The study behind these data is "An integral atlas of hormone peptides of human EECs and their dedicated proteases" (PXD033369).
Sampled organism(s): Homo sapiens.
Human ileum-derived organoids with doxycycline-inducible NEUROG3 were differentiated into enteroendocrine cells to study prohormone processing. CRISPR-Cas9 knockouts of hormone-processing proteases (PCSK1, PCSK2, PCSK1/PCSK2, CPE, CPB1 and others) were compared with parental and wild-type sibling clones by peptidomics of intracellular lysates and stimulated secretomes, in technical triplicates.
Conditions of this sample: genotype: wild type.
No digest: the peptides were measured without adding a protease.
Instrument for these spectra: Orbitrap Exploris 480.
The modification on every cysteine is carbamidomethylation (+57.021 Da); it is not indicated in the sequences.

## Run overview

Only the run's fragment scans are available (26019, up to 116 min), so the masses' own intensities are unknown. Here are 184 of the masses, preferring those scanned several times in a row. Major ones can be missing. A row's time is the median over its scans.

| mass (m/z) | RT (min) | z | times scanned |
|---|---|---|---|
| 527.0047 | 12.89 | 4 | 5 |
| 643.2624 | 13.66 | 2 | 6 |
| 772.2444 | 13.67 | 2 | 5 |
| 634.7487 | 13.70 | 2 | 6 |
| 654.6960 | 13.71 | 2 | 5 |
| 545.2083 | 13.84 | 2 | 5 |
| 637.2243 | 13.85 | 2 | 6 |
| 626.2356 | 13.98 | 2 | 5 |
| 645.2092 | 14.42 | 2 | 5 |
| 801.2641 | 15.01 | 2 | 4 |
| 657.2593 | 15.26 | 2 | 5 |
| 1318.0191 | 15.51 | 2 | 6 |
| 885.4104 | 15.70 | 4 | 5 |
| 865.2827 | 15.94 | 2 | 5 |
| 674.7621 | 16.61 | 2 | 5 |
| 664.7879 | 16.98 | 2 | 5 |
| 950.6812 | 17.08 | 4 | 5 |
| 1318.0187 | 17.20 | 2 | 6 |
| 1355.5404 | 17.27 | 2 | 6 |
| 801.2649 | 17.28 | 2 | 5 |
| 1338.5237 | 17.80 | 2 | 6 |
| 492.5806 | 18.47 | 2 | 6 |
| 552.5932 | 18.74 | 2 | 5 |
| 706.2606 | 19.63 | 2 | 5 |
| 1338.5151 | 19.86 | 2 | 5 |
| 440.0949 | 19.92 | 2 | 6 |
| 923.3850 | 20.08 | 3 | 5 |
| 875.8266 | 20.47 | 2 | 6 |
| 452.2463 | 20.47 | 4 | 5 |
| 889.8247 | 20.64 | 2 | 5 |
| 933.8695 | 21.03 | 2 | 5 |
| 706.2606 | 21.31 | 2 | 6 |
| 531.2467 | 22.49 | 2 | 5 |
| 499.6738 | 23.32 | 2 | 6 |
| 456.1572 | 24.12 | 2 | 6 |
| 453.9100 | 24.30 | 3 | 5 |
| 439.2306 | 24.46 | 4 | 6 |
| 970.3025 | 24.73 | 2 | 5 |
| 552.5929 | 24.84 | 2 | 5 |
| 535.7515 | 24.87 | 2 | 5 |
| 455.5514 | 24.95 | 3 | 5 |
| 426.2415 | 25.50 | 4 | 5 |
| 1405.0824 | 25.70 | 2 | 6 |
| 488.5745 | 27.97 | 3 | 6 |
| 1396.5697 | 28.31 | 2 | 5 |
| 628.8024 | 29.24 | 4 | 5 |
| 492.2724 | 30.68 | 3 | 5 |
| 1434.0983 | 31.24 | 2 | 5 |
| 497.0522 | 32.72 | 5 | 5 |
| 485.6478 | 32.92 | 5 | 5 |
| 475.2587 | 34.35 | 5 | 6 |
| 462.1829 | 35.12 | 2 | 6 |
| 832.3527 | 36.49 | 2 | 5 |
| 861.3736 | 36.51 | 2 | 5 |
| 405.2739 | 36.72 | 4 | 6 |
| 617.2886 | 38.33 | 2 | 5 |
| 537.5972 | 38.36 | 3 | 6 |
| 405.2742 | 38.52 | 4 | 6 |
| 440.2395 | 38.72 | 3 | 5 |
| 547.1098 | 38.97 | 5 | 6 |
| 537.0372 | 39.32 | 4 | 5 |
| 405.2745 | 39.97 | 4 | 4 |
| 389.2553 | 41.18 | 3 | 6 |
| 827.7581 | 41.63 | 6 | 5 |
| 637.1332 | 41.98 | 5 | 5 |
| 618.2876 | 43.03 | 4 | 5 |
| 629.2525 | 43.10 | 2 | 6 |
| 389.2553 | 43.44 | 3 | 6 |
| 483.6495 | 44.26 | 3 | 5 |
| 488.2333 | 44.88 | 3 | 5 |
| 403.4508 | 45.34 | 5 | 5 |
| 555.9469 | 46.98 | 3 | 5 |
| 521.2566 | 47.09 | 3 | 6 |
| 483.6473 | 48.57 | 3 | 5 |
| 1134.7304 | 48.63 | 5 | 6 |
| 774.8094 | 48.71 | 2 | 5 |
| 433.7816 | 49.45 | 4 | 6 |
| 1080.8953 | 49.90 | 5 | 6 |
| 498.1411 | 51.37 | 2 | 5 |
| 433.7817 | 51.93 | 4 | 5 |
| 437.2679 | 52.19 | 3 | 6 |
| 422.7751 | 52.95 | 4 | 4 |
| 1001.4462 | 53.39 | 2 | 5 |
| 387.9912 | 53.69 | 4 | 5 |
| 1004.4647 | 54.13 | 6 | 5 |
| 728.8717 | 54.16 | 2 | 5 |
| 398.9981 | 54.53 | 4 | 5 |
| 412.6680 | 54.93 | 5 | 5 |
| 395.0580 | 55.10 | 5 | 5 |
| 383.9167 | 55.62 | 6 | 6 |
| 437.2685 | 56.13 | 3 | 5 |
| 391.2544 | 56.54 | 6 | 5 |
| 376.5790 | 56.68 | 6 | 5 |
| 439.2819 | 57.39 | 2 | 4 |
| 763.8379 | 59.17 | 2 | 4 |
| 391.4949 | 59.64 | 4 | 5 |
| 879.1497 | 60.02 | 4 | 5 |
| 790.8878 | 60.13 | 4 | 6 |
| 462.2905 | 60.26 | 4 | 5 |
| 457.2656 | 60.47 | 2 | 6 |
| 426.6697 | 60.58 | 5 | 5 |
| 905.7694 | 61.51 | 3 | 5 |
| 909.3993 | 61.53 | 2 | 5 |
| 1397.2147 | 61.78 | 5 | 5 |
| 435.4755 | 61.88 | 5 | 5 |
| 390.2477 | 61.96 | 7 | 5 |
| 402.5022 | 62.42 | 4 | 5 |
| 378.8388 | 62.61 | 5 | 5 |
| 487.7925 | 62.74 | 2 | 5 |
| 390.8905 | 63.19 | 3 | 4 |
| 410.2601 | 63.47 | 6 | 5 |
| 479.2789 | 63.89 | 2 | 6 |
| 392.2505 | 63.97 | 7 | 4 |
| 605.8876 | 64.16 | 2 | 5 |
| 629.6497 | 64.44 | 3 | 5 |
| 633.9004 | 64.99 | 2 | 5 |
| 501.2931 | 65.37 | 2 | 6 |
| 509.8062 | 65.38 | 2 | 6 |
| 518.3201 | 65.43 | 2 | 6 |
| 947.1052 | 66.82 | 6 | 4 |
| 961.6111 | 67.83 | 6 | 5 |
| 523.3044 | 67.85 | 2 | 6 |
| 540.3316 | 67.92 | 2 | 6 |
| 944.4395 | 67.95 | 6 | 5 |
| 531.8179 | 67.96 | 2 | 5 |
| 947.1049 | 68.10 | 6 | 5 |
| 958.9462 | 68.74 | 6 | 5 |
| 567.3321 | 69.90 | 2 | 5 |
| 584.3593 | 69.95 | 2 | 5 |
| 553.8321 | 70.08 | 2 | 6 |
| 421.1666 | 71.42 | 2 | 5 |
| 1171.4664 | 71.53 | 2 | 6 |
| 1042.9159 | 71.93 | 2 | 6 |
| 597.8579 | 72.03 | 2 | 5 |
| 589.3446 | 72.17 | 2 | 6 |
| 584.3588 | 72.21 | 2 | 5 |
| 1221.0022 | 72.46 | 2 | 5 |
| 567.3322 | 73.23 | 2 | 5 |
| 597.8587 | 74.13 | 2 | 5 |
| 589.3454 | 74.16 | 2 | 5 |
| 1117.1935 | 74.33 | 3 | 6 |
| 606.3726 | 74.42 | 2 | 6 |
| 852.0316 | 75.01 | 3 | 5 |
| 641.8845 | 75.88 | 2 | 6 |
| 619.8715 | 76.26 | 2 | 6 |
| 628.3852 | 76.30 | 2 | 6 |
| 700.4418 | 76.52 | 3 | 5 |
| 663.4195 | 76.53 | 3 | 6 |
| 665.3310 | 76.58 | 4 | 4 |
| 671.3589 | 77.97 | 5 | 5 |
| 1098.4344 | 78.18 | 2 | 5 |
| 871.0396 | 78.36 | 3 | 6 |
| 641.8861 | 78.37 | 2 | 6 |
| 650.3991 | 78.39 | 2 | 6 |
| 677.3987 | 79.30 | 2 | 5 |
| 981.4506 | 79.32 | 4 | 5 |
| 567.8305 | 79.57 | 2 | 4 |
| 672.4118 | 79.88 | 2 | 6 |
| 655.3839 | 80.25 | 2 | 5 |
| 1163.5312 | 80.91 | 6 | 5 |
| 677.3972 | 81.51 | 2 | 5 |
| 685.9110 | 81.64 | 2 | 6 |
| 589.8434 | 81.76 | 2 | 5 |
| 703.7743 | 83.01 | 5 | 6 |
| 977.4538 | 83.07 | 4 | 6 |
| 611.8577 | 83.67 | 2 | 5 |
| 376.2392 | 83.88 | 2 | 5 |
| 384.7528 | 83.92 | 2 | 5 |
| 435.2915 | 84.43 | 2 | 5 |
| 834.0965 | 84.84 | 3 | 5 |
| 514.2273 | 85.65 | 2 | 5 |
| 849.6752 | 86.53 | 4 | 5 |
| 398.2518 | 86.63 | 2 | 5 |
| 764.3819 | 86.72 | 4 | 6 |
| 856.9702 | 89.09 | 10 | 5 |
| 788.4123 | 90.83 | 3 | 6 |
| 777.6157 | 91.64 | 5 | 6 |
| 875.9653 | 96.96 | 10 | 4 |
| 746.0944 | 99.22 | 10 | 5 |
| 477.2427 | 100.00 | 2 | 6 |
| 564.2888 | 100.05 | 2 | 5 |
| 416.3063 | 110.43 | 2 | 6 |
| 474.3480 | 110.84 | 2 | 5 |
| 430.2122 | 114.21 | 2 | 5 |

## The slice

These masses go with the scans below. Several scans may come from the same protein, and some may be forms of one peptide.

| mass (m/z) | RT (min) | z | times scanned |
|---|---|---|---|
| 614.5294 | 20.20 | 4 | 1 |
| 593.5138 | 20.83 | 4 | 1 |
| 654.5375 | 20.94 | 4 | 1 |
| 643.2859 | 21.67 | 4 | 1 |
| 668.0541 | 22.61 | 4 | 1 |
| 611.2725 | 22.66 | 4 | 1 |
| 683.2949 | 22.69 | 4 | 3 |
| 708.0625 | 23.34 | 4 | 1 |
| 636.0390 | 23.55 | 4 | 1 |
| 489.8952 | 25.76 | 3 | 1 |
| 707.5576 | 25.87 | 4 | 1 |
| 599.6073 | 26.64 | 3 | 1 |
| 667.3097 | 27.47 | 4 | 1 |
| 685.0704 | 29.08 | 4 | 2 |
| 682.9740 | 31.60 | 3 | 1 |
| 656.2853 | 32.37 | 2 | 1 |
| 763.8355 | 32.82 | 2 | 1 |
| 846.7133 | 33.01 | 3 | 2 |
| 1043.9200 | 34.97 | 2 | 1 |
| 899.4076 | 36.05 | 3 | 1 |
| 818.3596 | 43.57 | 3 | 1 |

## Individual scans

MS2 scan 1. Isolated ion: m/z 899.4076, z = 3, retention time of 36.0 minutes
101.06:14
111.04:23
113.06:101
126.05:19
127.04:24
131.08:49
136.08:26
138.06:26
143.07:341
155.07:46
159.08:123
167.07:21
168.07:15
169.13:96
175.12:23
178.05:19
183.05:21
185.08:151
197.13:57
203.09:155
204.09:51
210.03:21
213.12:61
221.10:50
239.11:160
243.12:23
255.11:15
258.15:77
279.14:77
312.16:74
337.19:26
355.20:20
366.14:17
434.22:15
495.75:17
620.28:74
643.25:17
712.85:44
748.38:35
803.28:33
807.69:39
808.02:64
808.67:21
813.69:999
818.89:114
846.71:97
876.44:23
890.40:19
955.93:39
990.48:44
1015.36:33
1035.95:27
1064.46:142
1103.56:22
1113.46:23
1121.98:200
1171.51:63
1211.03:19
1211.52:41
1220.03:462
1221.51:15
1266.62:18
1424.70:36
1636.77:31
Ion assignments:
mz,ion
175.12,y1
434.22,y3
620.28,y5
748.38,y6
876.44,y7
990.48,y8
495.75,y8++
1103.56,y9
1266.62,y10
1424.70,y12
712.85,y12++
1636.77,y14
818.89,y14++
955.93,y16++
1035.95,y17++
1064.46,y18++
1121.98,y19++
1171.51,y20++
1220.03,y21++
813.69,y21+++
846.71,y22+++
159.08,b2
258.15,b3
355.20,b4
890.40,y15-NH3++
1113.46,y19-NH3++
1211.03,y21-H2O++
1211.52,y21-NH3++
337.19,b4-H2O
131.08,a2
312.16,internal PVD
643.25,internal PVDGCN
136.08,imm(Y)
Sequence: SAVPVDGCNCPDGTYLNQKGECVR (highly likely, 90%)

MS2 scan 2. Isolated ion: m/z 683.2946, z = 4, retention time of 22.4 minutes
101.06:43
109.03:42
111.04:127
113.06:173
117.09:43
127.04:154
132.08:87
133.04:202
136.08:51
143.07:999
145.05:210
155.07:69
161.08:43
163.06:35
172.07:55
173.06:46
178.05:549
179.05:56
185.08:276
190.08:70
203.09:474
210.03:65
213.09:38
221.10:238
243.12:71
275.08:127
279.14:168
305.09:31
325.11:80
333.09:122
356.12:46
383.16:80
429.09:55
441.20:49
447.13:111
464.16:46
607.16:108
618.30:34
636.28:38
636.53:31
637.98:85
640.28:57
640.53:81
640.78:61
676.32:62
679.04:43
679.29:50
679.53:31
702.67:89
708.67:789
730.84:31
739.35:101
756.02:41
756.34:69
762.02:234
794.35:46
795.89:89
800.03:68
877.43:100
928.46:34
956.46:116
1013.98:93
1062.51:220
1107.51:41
Ion assignments:
mz,ion
179.05,y1
1107.51,y9
618.30,y10++
739.35,y12++
795.89,y13++
877.43,y14++
956.46,y16++
637.98,y16+++
1013.98,y17++
676.32,y17+++
1062.51,y18++
708.67,y18+++
762.02,y19+++
800.03,y20+++
640.28,y21++++
173.06,b2
333.09,b3
447.13,b4
607.16,b5
730.84,y12-NH3++
305.09,a3
679.04,precursor-NH3++++
133.04,imm(C(cam))
136.08,imm(Y)
640.53,y21++++ isotope
640.78,y21++++ 2nd isotope
679.29,precursor-NH3++++ isotope
Sequence: DGCNCPDGTYLNQKGECVRKAQC (almost certain, 99%)

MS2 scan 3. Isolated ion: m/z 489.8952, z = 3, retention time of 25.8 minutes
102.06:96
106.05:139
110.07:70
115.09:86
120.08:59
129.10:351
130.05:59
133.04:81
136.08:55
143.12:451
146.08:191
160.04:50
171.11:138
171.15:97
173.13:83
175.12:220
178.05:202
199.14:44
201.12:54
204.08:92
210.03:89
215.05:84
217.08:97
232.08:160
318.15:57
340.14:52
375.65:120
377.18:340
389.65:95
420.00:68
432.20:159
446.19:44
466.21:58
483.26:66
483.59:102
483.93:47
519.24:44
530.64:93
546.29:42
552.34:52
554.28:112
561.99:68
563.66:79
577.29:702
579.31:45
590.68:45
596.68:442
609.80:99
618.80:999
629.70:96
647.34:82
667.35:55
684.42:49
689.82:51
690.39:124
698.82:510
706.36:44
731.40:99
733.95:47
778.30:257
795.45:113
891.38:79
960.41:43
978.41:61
Ion assignments:
mz,ion
175.12,y1
377.18,y3
577.29,y5
554.28,y9++
618.80,y10++
698.82,y11++
466.21,y11+++
232.08,b2
778.30,b6
389.65,b6++
891.38,b7
446.19,b7++
978.41,b8
609.80,y10-H2O++
689.82,y11-H2O++
960.41,b8-H2O
204.08,a2
173.13,internal LS-CO
201.12,internal LS
102.06,imm(E)
133.04,imm(C(cam))
Sequence: ACERTCLSLSDR (almost certain, 99%)

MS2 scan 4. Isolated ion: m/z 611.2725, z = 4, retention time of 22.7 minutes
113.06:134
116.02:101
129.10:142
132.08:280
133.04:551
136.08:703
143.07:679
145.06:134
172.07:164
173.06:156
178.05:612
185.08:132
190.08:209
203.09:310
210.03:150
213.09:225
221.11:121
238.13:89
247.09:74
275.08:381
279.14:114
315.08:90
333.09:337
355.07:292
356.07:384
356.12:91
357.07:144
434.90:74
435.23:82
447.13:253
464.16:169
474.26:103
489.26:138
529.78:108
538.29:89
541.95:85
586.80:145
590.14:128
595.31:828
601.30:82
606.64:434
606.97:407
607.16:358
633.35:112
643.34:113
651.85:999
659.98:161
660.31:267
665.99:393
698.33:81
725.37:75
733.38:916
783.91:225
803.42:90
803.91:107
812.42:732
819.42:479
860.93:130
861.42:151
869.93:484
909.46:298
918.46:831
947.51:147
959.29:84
Relative to scan 2, the neutral mass is about 288.09 Da lighter. Recurring here: scan 2's b2, b3, b4 and b5. Moved by the same mass, divided by the ion's charge: that scan's y9 to 819.42 (y7 here), y10++ to 474.26 (y8++ here), y12++ to 595.31 (y10++ here), y13++ to 651.85 (y11++ here), y14++ to 733.38 (y12++ here).
Ion assignments:
mz,ion
633.35,y5
819.42,y7
947.51,y8
474.26,y8++
538.29,y9++
595.31,y10++
651.85,y11++
434.90,y11+++
733.38,y12++
489.26,y12+++
783.91,y13++
812.42,y14++
541.95,y14+++
869.93,y15++
918.46,y16++
665.99,y17+++
173.06,b2
333.09,b3
447.13,b4
607.16,b5
529.78,y9-NH3++
586.80,y10-NH3++
643.34,y11-NH3++
803.42,y14-H2O++
803.91,y14-NH3++
860.93,y15-H2O++
861.42,y15-NH3++
909.46,y16-H2O++
315.08,b3-H2O
590.14,b5-NH3
145.06,a2
213.09,internal PD
247.09,internal CN-CO
275.08,internal CN
133.04,imm(C(cam))
136.08,imm(Y)
435.23,y11+++ isotope
Sequence: DGCNCPDGTYLNQKGECVRKA (almost certain, 99%)

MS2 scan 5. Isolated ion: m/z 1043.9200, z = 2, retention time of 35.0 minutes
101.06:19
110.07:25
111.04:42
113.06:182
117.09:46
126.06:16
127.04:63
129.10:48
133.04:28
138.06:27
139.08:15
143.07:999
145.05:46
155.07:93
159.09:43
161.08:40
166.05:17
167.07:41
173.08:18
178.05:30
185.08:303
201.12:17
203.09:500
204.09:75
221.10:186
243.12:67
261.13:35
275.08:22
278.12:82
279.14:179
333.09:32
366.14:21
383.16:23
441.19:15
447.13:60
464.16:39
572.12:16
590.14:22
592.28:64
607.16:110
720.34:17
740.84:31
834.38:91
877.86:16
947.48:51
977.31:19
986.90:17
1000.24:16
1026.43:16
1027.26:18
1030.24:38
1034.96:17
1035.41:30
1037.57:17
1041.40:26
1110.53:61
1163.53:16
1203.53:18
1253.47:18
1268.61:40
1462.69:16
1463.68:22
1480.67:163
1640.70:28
Relative to scan 4, the neutral mass is about 355.24 Da lighter. Shared peaks include scan 4's b3, b4 and b5. Shifted by that mass, divided by the ion's charge: scan 4's y5 to 278.12 (y2 here), y8 to 592.28 (y5 here), y16++ to 740.84 (y13++ here).
Ion assignments:
mz,ion
278.12,y2
592.28,y5
720.34,y6
834.38,y7
947.48,y8
1110.53,y9
1268.61,y11
1480.67,y13
740.84,y13++
1640.70,y14
877.86,y15++
333.09,b3
447.13,b4
607.16,b5
977.31,b9
1253.47,b11
1462.69,y13-H2O
590.14,b5-NH3
1035.41,precursor-NH3++
133.04,imm(C(cam))
1463.68,y13-H2O isotope
Sequence: DGCNCPDGTYLNQKGECV (almost certain, 99%)

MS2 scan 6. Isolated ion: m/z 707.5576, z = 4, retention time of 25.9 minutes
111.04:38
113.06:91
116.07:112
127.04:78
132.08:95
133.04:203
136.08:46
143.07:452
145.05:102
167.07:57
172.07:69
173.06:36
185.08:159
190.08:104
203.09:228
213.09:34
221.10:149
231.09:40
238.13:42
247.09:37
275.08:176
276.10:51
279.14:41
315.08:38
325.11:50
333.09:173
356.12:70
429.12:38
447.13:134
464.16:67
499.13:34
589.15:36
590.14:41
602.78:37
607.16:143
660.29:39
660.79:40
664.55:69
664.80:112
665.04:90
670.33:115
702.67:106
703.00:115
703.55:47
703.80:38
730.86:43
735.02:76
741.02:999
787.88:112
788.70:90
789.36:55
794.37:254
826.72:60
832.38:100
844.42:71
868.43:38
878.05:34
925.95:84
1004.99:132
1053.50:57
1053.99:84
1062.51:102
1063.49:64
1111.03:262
Compared with scan 2, this peptide measures about 97.05 Da heavier. Shared peaks include scan 2's b2, b3, b4 and b5. Moved by the same mass, divided by the ion's charge: that scan's y1 to 276.10 (y2 here), y12++ to 787.88 (y13++ here), y13++ to 844.42 (y14++ here), y14++ to 925.95 (y15++ here), y16++ to 1004.99 (y17++ here).
Ion assignments:
mz,ion
116.07,y1
276.10,y2
602.78,y10++
730.86,y12++
787.88,y13++
844.42,y14++
925.95,y15++
1004.99,y17++
670.33,y17+++
1062.51,y18++
1111.03,y19++
741.02,y19+++
794.37,y20+++
832.38,y21+++
664.55,y22++++
173.06,b2
333.09,b3
447.13,b4
607.16,b5
1053.50,y18-H2O++
1053.99,y18-NH3++
315.08,b3-H2O
429.12,b4-H2O
589.15,b5-H2O
590.14,b5-NH3
213.09,internal PD
247.09,internal CN-CO
275.08,internal CN
133.04,imm(C(cam))
136.08,imm(Y)
664.80,y22++++ isotope
665.04,y22++++ 2nd isotope
Sequence: DGCNCPDGTYLNQKGECVRKAQCP (almost certain, 99%)

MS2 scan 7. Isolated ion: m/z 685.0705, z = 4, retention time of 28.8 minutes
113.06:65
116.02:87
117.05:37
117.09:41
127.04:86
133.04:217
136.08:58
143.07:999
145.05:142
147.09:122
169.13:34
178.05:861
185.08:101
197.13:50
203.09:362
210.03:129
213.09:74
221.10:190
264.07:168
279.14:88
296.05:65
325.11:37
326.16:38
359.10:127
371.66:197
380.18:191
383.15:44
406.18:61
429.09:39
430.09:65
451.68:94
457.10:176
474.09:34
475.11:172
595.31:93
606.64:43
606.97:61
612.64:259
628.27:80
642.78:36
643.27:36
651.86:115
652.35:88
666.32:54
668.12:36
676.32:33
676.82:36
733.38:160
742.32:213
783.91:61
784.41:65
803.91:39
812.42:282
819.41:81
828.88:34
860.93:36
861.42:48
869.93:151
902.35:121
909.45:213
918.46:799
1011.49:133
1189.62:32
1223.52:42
Relative to scan 4, this peptide measures about 295.19 Da heavier. The peaks in common include that scan's y7, y10++, y12++, y13++, y14++, y15++ and y16++. Shifted by that mass: scan 4's b3 to 628.27 (b6 here), b4 to 742.32 (b7 here), b5 to 902.35 (b8 here).
Ion assignments:
mz,ion
819.41,y7
1189.62,y10
595.31,y10++
733.38,y12++
783.91,y13++
812.42,y14++
869.93,y15++
918.46,y16++
612.64,y16+++
197.13,b2
628.27,b6
742.32,b7
902.35,b8
803.91,y14-NH3++
860.93,y15-H2O++
861.42,y15-NH3++
909.45,y16-H2O++
169.13,a2
133.04,imm(C(cam))
136.08,imm(Y)
784.41,y13++ isotope
Sequence: VPVDGCNCPDGTYLNQKGECVRKA (highly likely, 90%)

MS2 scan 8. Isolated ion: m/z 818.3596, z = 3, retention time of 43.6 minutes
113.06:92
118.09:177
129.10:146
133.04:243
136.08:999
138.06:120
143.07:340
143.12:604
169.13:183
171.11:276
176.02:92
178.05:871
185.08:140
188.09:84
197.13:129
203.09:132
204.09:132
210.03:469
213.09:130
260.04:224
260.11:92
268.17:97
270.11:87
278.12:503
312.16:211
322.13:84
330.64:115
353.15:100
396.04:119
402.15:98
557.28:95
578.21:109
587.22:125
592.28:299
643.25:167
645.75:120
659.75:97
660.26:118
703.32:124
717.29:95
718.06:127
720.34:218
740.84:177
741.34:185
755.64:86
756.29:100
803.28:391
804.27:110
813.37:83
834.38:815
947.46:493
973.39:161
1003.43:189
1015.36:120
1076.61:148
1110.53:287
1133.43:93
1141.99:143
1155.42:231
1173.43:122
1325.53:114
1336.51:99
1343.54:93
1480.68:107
Compared with scan 5, this peptide measures about 366.23 Da heavier. Recurring here: that scan's y2, y5, y6, y7, y8, y9, y13 and y13++. Moved by the same mass: that scan's b5 to 973.39 (b9 here), b9 to 1343.54 (b13 here).
Ion assignments:
mz,ion
118.09,y1
278.12,y2
592.28,y5
720.34,y6
834.38,y7
947.46,y8
1110.53,y9
1480.68,y13
740.84,y13++
1141.99,y20++
171.11,b2
268.17,b3
973.39,b9
1343.54,b13
260.11,y2-H2O
703.32,y6-NH3
1325.53,b13-H2O
143.12,a2
169.13,internal VP-CO
197.13,internal VP
213.09,internal PD
270.11,internal PDG
312.16,internal PVD
643.25,internal PVDGCN
133.04,imm(C(cam))
136.08,imm(Y)
741.34,y13++ isotope
Sequence: AVPVDGCNCPDGTYLNQKGECV (almost certain, 99%)

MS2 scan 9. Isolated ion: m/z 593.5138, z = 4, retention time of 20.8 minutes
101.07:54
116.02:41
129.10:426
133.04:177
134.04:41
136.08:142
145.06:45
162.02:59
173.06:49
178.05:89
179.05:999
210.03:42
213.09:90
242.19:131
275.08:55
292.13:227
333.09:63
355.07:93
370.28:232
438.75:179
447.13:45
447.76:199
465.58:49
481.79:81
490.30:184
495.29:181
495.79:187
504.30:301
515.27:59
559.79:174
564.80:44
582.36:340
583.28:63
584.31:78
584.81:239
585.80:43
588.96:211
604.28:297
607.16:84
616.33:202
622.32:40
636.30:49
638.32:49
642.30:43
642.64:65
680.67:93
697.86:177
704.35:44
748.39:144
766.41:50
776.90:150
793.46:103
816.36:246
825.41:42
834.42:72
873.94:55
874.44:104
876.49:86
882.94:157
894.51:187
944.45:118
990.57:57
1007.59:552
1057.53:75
Relative to scan 4, this peptide measures about 71.03 Da lighter. The peaks in common include that scan's b2, b3, b4 and b5. Shifted by that mass, divided by the ion's charge: that scan's y7 to 748.39 (y6 here), y10++ to 559.79 (y9++ here), y11++ to 616.33 (y10++ here), y12++ to 697.86 (y11++ here), y12+++ to 465.58 (y11+++ here).
Ion assignments:
mz,ion
748.39,y6
559.79,y9++
616.33,y10++
697.86,y11++
465.58,y11+++
776.90,y13++
834.42,y14++
882.94,y15++
588.96,y15+++
642.30,y16+++
173.06,b2
333.09,b3
447.13,b4
607.16,b5
129.10,y1-H2O
825.41,y14-H2O++
873.94,y15-H2O++
145.06,a2
101.07,imm(Q)
133.04,imm(C(cam))
136.08,imm(Y)
134.04,imm(C(cam)) isotope
642.64,y16+++ isotope
874.44,y15-H2O++ isotope
Sequence: DGCNCPDGTYLNQKGECVRK (almost certain, 99%)

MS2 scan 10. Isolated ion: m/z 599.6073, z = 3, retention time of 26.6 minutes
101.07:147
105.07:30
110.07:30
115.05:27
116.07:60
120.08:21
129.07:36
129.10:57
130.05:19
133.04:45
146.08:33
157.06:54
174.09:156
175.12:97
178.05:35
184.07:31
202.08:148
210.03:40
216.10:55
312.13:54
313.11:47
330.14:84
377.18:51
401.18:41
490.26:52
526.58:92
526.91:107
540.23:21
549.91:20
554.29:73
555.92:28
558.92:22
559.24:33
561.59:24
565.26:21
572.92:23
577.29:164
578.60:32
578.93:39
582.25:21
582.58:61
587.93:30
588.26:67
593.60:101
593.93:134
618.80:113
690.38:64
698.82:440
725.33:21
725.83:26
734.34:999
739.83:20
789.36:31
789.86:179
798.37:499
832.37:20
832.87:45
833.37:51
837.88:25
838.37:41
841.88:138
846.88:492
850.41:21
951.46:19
Relative to scan 3, this peptide measures about 329.14 Da heavier. Shared peaks include that scan's y1, y3, y5, y9++, y10++ and y11++.
Ion assignments:
mz,ion
175.12,y1
377.18,y3
490.26,y4
577.29,y5
690.38,y6
850.41,y7
951.46,y8
554.29,y9++
618.80,y10++
698.82,y11++
734.34,y12++
798.37,y13++
841.88,y14++
202.08,b2
330.14,b3
401.18,b4
725.33,y12-H2O++
725.83,y12-NH3++
789.36,y13-H2O++
789.86,y13-NH3++
832.87,y14-H2O++
184.07,b2-H2O
312.13,b3-H2O
313.11,b3-NH3
174.09,a2
593.60,precursor-H2O+++
593.93,precursor-NH3+++
216.10,internal SQ
101.07,imm(Q)
133.04,imm(C(cam))
833.37,y14-H2O++ isotope
Sequence: NSQACERTCLSLSDR (almost certain, 99%)

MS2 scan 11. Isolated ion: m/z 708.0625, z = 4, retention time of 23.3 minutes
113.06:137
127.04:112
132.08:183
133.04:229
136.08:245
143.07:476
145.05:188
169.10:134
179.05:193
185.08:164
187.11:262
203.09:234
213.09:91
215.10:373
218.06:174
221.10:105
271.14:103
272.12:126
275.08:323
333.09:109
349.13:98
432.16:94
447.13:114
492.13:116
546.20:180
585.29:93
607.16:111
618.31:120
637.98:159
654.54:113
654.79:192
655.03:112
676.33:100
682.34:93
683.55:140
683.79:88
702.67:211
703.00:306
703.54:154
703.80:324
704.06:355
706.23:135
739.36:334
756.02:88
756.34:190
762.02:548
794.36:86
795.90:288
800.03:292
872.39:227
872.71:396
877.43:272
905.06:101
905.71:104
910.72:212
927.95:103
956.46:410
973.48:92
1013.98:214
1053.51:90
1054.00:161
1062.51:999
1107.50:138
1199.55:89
Relative to scan 2, the neutral mass is about 99.07 Da heavier. Recurring here: scan 2's y14++, y16++, y16+++, y17++, y17+++, y18++, y19+++ and y20+++. Shifted by that mass: scan 2's b2 to 272.12 (b3 here), b3 to 432.16 (b4 here), b4 to 546.20 (b5 here), b5 to 706.23 (b6 here).
Ion assignments:
mz,ion
179.05,y1
1107.50,y9
618.31,y10++
682.34,y11++
739.36,y12++
795.90,y13++
877.43,y14++
585.29,y14+++
927.95,y15++
956.46,y16++
637.98,y16+++
1013.98,y17++
676.33,y17+++
1062.51,y18++
762.02,y19+++
1199.55,y20++
800.03,y20+++
872.39,y22+++
654.54,y22++++
910.72,y23+++
215.10,b2
272.12,b3
432.16,b4
546.20,b5
706.23,b6
1053.51,y18-H2O++
1054.00,y18-NH3++
187.11,a2
703.80,precursor-NH3++++
213.09,internal PD
218.06,internal GC
275.08,internal CN
333.09,internal DGC
447.13,internal DGCN
492.13,internal GCNC
133.04,imm(C(cam))
136.08,imm(Y)
654.79,y22++++ isotope
704.06,precursor-NH3++++ isotope
Sequence: VDGCNCPDGTYLNQKGECVRKAQC (almost certain, 99%)

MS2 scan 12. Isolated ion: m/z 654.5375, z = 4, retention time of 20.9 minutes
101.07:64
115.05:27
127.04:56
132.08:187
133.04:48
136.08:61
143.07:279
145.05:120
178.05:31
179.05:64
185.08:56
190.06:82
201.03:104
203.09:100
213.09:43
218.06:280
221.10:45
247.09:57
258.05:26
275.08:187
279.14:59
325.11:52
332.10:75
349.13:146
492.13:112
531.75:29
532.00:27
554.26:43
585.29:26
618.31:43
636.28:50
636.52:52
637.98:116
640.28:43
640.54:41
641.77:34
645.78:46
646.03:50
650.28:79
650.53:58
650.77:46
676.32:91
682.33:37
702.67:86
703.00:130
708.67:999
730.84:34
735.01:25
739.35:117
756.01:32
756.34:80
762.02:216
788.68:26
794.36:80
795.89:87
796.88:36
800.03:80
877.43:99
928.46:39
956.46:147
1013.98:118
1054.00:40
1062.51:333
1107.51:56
Against scan 2, this peptide measures about 115.03 Da lighter. The peaks in common include that scan's y16+++, y17++, y17+++, y18++, y18+++, y19+++, y20+++ and y21++++. Moved by the same mass: scan 2's b3 to 218.06 (b2 here), b4 to 332.10 (b3 here), b5 to 492.13 (b4 here).
Ion assignments:
mz,ion
179.05,y1
1107.51,y9
554.26,y9++
618.31,y10++
682.33,y11++
739.35,y12++
795.89,y13++
877.43,y14++
585.29,y14+++
956.46,y16++
637.98,y16+++
1013.98,y17++
676.32,y17+++
1062.51,y18++
708.67,y18+++
762.02,y19+++
800.03,y20+++
640.28,y21++++
218.06,b2
332.10,b3
492.13,b4
730.84,y12-NH3++
1054.00,y18-NH3++
190.06,a2
650.28,precursor-NH3++++
213.09,internal PD
247.09,internal CN-CO
275.08,internal CN
101.07,imm(Q)
133.04,imm(C(cam))
136.08,imm(Y)
640.54,y21++++ isotope
650.53,precursor-NH3++++ isotope
Sequence: GCNCPDGTYLNQKGECVRKAQC (almost certain, 99%)

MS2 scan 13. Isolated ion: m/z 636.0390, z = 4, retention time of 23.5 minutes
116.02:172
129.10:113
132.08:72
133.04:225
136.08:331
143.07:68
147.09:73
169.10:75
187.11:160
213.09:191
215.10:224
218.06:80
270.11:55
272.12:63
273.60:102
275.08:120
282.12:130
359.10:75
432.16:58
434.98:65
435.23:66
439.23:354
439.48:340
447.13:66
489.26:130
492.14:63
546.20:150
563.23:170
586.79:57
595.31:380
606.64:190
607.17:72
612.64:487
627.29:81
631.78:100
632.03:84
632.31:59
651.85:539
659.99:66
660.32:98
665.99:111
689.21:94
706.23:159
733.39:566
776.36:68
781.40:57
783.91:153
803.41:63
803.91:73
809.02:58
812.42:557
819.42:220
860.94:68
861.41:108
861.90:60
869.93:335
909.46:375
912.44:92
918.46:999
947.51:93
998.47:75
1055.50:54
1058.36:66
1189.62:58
Relative to scan 4, the neutral mass is about 99.07 Da heavier. The peaks in common include scan 4's y11++, y12++, y12+++, y13++, y14++, y15++, y16++ and y17+++. Shifted by that mass: that scan's b2 to 272.12 (b3 here), b3 to 432.16 (b4 here), b4 to 546.20 (b5 here), b5 to 706.23 (b6 here).
Ion assignments:
mz,ion
819.42,y7
947.51,y8
1189.62,y10
595.31,y10++
651.85,y11++
733.39,y12++
489.26,y12+++
783.91,y13++
812.42,y14++
869.93,y15++
918.46,y16++
612.64,y16+++
998.47,y17++
665.99,y17+++
1055.50,y18++
776.36,y20+++
215.10,b2
272.12,b3
432.16,b4
546.20,b5
706.23,b6
586.79,y10-NH3++
803.41,y14-H2O++
803.91,y14-NH3++
860.94,y15-H2O++
909.46,y16-H2O++
689.21,b6-NH3
1058.36,b10-H2O
187.11,a2
631.78,precursor-NH3++++
213.09,internal PD
218.06,internal GC
270.11,internal PDG
275.08,internal CN
447.13,internal DGCN
492.14,internal GCNC
133.04,imm(C(cam))
136.08,imm(Y)
632.03,precursor-NH3++++ isotope
Sequence: VDGCNCPDGTYLNQKGECVRKA (almost certain, 99%)

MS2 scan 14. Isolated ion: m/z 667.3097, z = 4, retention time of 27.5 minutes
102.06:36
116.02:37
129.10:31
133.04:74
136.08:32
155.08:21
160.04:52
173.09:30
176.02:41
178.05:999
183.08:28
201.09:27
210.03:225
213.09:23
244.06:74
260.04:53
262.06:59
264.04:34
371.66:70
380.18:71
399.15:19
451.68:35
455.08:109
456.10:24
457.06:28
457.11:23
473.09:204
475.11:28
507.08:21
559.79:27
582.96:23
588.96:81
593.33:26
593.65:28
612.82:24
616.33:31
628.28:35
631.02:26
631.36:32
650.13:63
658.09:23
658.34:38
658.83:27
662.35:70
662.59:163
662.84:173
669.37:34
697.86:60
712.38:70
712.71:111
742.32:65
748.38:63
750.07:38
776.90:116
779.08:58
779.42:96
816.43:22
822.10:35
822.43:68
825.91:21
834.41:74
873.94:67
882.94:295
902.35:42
Against scan 7, the neutral mass is about 71.04 Da lighter. Recurring here: scan 7's b6, b7 and b8. Moved by the same mass, divided by the ion's charge: that scan's y7 to 748.38 (y6 here), y10++ to 559.79 (y9++ here), y12++ to 697.86 (y11++ here), y14++ to 776.90 (y13++ here), y15++ to 834.41 (y14++ here).
Ion assignments:
mz,ion
748.38,y6
559.79,y9++
616.33,y10++
697.86,y11++
776.90,y13++
834.41,y14++
882.94,y15++
588.96,y15+++
628.28,b6
742.32,b7
902.35,b8
129.10,y1-H2O
873.94,y15-H2O++
102.06,imm(E)
133.04,imm(C(cam))
136.08,imm(Y)
Sequence: VPVDGCNCPDGTYLNQKGECVRK (highly likely, 90%)

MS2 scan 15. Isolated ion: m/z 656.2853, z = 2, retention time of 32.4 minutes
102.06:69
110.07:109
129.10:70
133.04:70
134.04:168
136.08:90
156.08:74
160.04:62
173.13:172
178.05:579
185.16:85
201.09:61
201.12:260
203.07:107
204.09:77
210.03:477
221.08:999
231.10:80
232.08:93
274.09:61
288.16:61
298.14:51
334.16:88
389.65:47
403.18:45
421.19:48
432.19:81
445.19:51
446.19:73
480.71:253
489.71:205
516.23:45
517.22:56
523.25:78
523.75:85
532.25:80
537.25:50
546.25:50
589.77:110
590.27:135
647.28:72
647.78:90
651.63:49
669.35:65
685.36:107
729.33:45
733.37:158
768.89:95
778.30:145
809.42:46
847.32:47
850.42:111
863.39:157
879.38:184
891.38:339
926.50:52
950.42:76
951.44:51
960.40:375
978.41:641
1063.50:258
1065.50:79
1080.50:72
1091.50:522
Relative to scan 3, the neutral mass is about 156.11 Da lighter. Shared peaks include that scan's b2, b6, b6++, b7 and b8. Shifted by that mass: that scan's y3 to 221.08 (y2 here), y5 to 421.19 (y4 here).
Ion assignments:
mz,ion
134.04,y1
221.08,y2
334.16,y3
421.19,y4
1080.50,y9
232.08,b2
517.22,b4
778.30,b6
389.65,b6++
891.38,b7
978.41,b8
489.71,b8++
1091.50,b9
546.25,b9++
589.77,b10++
203.07,y2-H2O
403.18,y4-H2O
960.40,b8-H2O
480.71,b8-H2O++
537.25,b9-H2O++
863.39,a7
950.42,a8
1063.50,a9
647.28,precursor-H2O++
173.13,internal LS-CO
201.12,internal LS
288.16,internal SLS
102.06,imm(E)
133.04,imm(C(cam))
590.27,b10++ isotope
647.78,precursor-H2O++ isotope
Sequence: ACERTCLSLSD (highly likely, 90%)

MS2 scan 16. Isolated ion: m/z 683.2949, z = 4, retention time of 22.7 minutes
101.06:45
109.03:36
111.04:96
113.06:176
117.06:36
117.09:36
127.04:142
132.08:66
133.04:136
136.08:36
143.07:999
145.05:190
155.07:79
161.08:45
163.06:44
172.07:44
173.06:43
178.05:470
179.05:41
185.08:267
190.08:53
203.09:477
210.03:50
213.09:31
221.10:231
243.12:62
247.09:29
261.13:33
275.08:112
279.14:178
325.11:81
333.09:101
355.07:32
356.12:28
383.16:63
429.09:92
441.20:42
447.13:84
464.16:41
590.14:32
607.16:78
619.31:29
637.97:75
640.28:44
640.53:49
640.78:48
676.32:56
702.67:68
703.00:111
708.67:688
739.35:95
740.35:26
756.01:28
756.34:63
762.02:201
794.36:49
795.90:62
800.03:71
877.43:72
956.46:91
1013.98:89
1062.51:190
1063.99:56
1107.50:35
The same precursor as scan 2 and at about the same time. The peaks in common include scan 2's y16+++, y17++, y17+++, y18++, y18+++, y19+++, y20+++ and y21++++.
Ion assignments:
mz,ion
179.05,y1
1107.50,y9
739.35,y12++
795.90,y13++
877.43,y14++
956.46,y16++
637.97,y16+++
1013.98,y17++
676.32,y17+++
1062.51,y18++
708.67,y18+++
762.02,y19+++
800.03,y20+++
640.28,y21++++
173.06,b2
333.09,b3
447.13,b4
607.16,b5
590.14,b5-NH3
133.04,imm(C(cam))
136.08,imm(Y)
640.53,y21++++ isotope
640.78,y21++++ 2nd isotope
Sequence: DGCNCPDGTYLNQKGECVRKAQC (almost certain, 99%)

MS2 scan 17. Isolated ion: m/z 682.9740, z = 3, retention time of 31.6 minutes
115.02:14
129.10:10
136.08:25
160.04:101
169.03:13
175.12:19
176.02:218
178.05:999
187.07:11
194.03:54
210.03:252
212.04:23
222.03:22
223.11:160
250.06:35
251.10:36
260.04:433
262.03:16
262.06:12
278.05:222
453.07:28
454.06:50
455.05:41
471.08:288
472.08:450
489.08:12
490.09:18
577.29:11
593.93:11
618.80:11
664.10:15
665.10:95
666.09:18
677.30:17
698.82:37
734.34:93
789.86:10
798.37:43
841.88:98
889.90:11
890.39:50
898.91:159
Against scan 10, the neutral mass is about 250.10 Da heavier. The peaks in common include that scan's y1, y5, y10++, y11++, y12++, y13++ and y14++.
Ion assignments:
mz,ion
175.12,y1
577.29,y5
618.80,y10++
698.82,y11++
734.34,y12++
798.37,y13++
841.88,y14++
898.91,y15++
251.10,b2
789.86,y13-NH3++
889.90,y15-H2O++
890.39,y15-NH3++
223.11,a2
677.30,precursor-NH3+++
136.08,imm(Y)
Sequence: SYNSQACERTCLSLSDR (almost certain, 99%)

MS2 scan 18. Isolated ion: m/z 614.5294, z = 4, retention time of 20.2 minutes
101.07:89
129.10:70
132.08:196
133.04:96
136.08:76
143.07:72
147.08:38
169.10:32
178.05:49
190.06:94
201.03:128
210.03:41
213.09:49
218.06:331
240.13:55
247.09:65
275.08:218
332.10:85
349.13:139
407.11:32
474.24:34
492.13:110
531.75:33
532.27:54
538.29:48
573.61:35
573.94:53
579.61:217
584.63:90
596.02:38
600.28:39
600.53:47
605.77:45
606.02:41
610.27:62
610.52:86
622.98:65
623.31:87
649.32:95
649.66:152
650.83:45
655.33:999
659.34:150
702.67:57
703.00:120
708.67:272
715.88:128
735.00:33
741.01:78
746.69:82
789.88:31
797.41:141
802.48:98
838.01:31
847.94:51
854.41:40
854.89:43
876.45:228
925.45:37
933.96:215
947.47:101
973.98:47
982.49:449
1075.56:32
Compared with scan 12, this peptide measures about 160.03 Da lighter. The peaks in common include that scan's b2, b3 and b4. Shifted by that mass, divided by the ion's charge: that scan's y9 to 947.47 (y8 here), y9++ to 474.24 (y8++ here), y10++ to 538.29 (y9++ here), y12++ to 659.34 (y11++ here), y13++ to 715.88 (y12++ here).
Ion assignments:
mz,ion
147.08,y1
947.47,y8
474.24,y8++
1075.56,y9
538.29,y9++
659.34,y11++
715.88,y12++
797.41,y13++
847.94,y14++
876.45,y15++
584.63,y15+++
933.96,y16++
622.98,y16+++
982.49,y17++
655.33,y17+++
708.67,y18+++
531.75,y18++++
746.69,y19+++
600.28,y20++++
218.06,b2
332.10,b3
492.13,b4
650.83,y11-NH3++
925.45,y16-NH3++
973.98,y17-NH3++
190.06,a2
610.27,precursor-NH3++++
213.09,internal PD
247.09,internal CN-CO
275.08,internal CN
101.07,imm(Q)
133.04,imm(C(cam))
136.08,imm(Y)
600.53,y20++++ isotope
610.52,precursor-NH3++++ isotope
623.31,y16+++ isotope
Sequence: GCNCPDGTYLNQKGECVRKAQ (almost certain, 99%)

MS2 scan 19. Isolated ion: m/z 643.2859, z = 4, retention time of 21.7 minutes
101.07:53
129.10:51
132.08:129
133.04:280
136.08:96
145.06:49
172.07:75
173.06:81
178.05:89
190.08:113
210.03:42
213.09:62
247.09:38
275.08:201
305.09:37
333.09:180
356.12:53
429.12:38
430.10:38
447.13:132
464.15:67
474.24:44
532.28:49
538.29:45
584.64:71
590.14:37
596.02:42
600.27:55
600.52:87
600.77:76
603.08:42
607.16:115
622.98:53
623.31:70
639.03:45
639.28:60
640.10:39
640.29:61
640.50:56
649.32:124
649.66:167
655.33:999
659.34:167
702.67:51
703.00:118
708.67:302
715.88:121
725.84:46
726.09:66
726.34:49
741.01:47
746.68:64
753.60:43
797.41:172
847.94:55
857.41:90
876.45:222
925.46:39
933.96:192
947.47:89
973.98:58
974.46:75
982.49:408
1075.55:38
Against scan 18, the neutral mass is about 115.03 Da heavier. The peaks in common include that scan's y15+++, y16++, y16+++, y17++, y17+++, y18+++, y19+++ and y20++++. Shifted by that mass: that scan's b2 to 333.09 (b3 here), b3 to 447.13 (b4 here), b4 to 607.16 (b5 here).
Ion assignments:
mz,ion
947.47,y8
474.24,y8++
538.29,y9++
659.34,y11++
715.88,y12++
797.41,y13++
847.94,y14++
876.45,y15++
584.64,y15+++
933.96,y16++
622.98,y16+++
982.49,y17++
655.33,y17+++
708.67,y18+++
746.68,y19+++
600.27,y20++++
173.06,b2
333.09,b3
447.13,b4
607.16,b5
925.46,y16-NH3++
973.98,y17-NH3++
429.12,b4-H2O
430.10,b4-NH3
590.14,b5-NH3
145.06,a2
305.09,a3
639.03,precursor-NH3++++
213.09,internal PD
247.09,internal CN-CO
275.08,internal CN
101.07,imm(Q)
133.04,imm(C(cam))
136.08,imm(Y)
600.52,y20++++ isotope
600.77,y20++++ 2nd isotope
623.31,y16+++ isotope
639.28,precursor-NH3++++ isotope
Sequence: DGCNCPDGTYLNQKGECVRKAQ (almost certain, 99%)

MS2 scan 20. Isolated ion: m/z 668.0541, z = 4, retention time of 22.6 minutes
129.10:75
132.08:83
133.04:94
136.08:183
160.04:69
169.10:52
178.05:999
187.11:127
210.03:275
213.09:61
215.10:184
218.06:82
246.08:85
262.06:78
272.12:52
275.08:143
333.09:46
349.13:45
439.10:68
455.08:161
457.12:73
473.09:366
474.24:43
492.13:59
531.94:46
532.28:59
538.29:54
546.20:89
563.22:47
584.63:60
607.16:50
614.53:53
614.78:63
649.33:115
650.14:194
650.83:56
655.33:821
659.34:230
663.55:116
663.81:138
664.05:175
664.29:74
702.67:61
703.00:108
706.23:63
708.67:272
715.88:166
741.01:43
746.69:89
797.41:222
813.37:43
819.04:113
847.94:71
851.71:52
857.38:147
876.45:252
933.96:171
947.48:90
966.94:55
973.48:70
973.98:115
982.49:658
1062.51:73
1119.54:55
Against scan 19, this peptide measures about 99.07 Da heavier. Recurring here: scan 19's y14++, y15++, y15+++, y16++, y17++, y17+++, y18+++ and y19+++. Shifted by that mass: that scan's b2 to 272.12 (b3 here), b4 to 546.20 (b5 here), b5 to 706.23 (b6 here).
Ion assignments:
mz,ion
947.48,y8
474.24,y8++
538.29,y9++
659.34,y11++
715.88,y12++
797.41,y13++
847.94,y14++
876.45,y15++
584.63,y15+++
933.96,y16++
982.49,y17++
655.33,y17+++
1062.51,y18++
708.67,y18+++
1119.54,y19++
746.69,y19+++
819.04,y21+++
614.53,y21++++
857.38,y22+++
215.10,b2
272.12,b3
546.20,b5
706.23,b6
650.83,y11-NH3++
973.48,y17-H2O++
973.98,y17-NH3++
187.11,a2
663.55,precursor-H2O++++
663.81,precursor-NH3++++
213.09,internal PD
218.06,internal GC
275.08,internal CN
333.09,internal DGC
492.13,internal GCNC
133.04,imm(C(cam))
136.08,imm(Y)
614.78,y21++++ isotope
664.05,precursor-NH3++++ isotope
Sequence: VDGCNCPDGTYLNQKGECVRKAQ (almost certain, 99%)

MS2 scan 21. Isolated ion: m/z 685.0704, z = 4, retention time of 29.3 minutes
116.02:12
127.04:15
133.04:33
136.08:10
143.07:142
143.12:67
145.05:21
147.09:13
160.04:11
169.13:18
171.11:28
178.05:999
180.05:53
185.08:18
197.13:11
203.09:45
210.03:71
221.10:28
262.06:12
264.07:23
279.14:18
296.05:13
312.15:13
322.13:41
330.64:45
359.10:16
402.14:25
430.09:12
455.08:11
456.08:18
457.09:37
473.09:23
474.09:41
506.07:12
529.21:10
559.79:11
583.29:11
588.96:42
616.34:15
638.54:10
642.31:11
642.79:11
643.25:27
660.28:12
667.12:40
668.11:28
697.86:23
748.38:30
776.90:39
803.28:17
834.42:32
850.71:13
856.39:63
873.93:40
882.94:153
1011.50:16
Relative to scan 14, this peptide measures about 71.04 Da heavier. The peaks in common include that scan's y6, y9++, y10++, y11++, y13++, y14++, y15++ and y15+++.
Ion assignments:
mz,ion
748.38,y6
559.79,y9++
616.34,y10++
697.86,y11++
776.90,y13++
834.42,y14++
882.94,y15++
588.96,y15+++
642.31,y16+++
856.39,y22+++
171.11,b2
873.93,y15-H2O++
143.12,a2
312.15,internal PVD
529.21,internal PVDGC
643.25,internal PVDGCN
133.04,imm(C(cam))
136.08,imm(Y)
Sequence: AVPVDGCNCPDGTYLNQKGECVRK (highly likely, 90%)

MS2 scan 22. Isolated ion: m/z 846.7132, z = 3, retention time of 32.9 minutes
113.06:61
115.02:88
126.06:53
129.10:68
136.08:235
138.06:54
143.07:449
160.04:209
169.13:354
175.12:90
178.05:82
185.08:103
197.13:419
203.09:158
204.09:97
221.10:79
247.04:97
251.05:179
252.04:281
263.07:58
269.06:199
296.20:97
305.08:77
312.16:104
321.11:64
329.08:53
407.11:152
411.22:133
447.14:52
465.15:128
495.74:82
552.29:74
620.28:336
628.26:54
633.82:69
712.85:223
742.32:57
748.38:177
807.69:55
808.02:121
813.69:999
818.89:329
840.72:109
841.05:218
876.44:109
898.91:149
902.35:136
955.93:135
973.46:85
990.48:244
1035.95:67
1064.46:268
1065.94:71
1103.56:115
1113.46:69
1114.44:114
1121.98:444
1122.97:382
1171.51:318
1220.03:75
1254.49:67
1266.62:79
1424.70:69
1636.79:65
Compared with scan 14, this peptide measures about 128.09 Da lighter. Recurring here: that scan's b7 and b8. Moved by the same mass, divided by the ion's charge: that scan's y6 to 620.28 (y5 here), y9++ to 495.74 (y8++ here), y10++ to 552.29 (y9++ here), y11++ to 633.82 (y10++ here), y13++ to 712.85 (y12++ here).
Ion assignments:
mz,ion
175.12,y1
620.28,y5
748.38,y6
876.44,y7
990.48,y8
495.74,y8++
1103.56,y9
552.29,y9++
1266.62,y10
633.82,y10++
1424.70,y12
712.85,y12++
1636.79,y14
818.89,y14++
898.91,y15++
955.93,y16++
1035.95,y17++
1064.46,y18++
1121.98,y19++
1171.51,y20++
1220.03,y21++
813.69,y21+++
197.13,b2
296.20,b3
411.22,b4
742.32,b7
902.35,b8
1114.44,b10
973.46,y8-NH3
1113.46,y19-NH3++
1254.49,b12-H2O
169.13,a2
840.72,precursor-H2O+++
841.05,precursor-NH3+++
312.16,internal PVD
136.08,imm(Y)
Sequence: VPVDGCNCPDGTYLNQKGECVR (almost certain, 99%)

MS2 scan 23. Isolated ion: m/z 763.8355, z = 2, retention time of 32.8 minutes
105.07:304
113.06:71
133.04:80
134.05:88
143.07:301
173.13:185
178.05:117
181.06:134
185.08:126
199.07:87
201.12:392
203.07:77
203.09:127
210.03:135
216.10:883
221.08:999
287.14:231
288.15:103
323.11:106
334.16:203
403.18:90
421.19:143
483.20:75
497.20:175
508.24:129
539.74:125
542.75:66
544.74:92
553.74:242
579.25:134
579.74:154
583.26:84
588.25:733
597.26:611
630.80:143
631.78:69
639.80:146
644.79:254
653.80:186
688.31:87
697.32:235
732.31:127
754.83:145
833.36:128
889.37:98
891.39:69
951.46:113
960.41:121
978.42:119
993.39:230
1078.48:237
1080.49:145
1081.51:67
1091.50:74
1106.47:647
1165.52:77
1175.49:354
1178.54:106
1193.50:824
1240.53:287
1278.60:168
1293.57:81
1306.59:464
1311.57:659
Relative to scan 15, this peptide measures about 215.10 Da heavier. The peaks in common include that scan's y1, y2, y3, y4 and y9. Shifted by that mass, divided by the ion's charge: that scan's b4 to 732.31 (b6 here), b6 to 993.39 (b8 here), b6++ to 497.20 (b8++ here), b7 to 1106.47 (b9 here), b8 to 1193.50 (b10 here).
Ion assignments:
mz,ion
134.05,y1
221.08,y2
334.16,y3
421.19,y4
951.46,y8
1080.49,y9
1240.53,y10
1311.57,y11
216.10,b2
287.14,b3
732.31,b6
833.36,b7
993.39,b8
497.20,b8++
1106.47,b9
553.74,b9++
1193.50,b10
597.26,b10++
1306.59,b11
653.80,b11++
697.32,b12++
203.07,y2-H2O
403.18,y4-H2O
199.07,b2-NH3
544.74,b9-H2O++
1175.49,b10-H2O
588.25,b10-H2O++
644.79,b11-H2O++
688.31,b12-H2O++
1078.48,a9
1165.52,a10
1278.60,a11
754.83,precursor-H2O++
173.13,internal LS-CO
201.12,internal LS
288.15,internal SLS
133.04,imm(C(cam))
Sequence: SQACERTCLSLSD (almost certain, 99%)

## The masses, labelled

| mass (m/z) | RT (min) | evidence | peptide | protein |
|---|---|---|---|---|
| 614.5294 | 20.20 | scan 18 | GCNCPDGTYLNQKGECVRKAQ | MUC6 |
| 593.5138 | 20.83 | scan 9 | DGCNCPDGTYLNQKGECVRK | MUC6 |
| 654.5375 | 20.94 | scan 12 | GCNCPDGTYLNQKGECVRKAQC | MUC6 |
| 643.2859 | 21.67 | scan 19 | DGCNCPDGTYLNQKGECVRKAQ | MUC6 |
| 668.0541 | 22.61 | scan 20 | VDGCNCPDGTYLNQKGECVRKAQ | MUC6 |
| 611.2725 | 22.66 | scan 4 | DGCNCPDGTYLNQKGECVRKA | MUC6 |
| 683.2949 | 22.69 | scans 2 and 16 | DGCNCPDGTYLNQKGECVRKAQC | MUC6 |
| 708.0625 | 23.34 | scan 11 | VDGCNCPDGTYLNQKGECVRKAQC | MUC6 |
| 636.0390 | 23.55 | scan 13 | VDGCNCPDGTYLNQKGECVRKA | MUC6 |
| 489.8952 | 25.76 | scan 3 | ACERTCLSLSDR | MUC6 |
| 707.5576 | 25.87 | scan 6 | DGCNCPDGTYLNQKGECVRKAQCP | MUC6 |
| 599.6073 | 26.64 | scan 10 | NSQACERTCLSLSDR | MUC6 |
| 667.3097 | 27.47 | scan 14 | VPVDGCNCPDGTYLNQKGECVRK | MUC6 |
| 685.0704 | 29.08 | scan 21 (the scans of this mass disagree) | AVPVDGCNCPDGTYLNQKGECVRK | MUC6 |
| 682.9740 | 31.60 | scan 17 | SYNSQACERTCLSLSDR | MUC6 |
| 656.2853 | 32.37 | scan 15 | ACERTCLSLSD | MUC6 |
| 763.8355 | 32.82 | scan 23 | SQACERTCLSLSD | MUC6 |
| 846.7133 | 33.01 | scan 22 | VPVDGCNCPDGTYLNQKGECVR | MUC6 |
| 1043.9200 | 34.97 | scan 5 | DGCNCPDGTYLNQKGECV | MUC6 |
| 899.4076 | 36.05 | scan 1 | SAVPVDGCNCPDGTYLNQKGECVR | MUC6 |
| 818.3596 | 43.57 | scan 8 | AVPVDGCNCPDGTYLNQKGECV | MUC6 |

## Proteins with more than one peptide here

- Scans 1, 2, 3, 4, 5, 6, 7, 8, 9, 10, 11, 12, 13, 14, 15, 16, 17, 18, 19, 20, 21, 22 and 23: 22 peptides of Mucin-6 (MUC6, Q6W4X9). These scans cover residues 671-687 and 694-722 of its 2439 residues.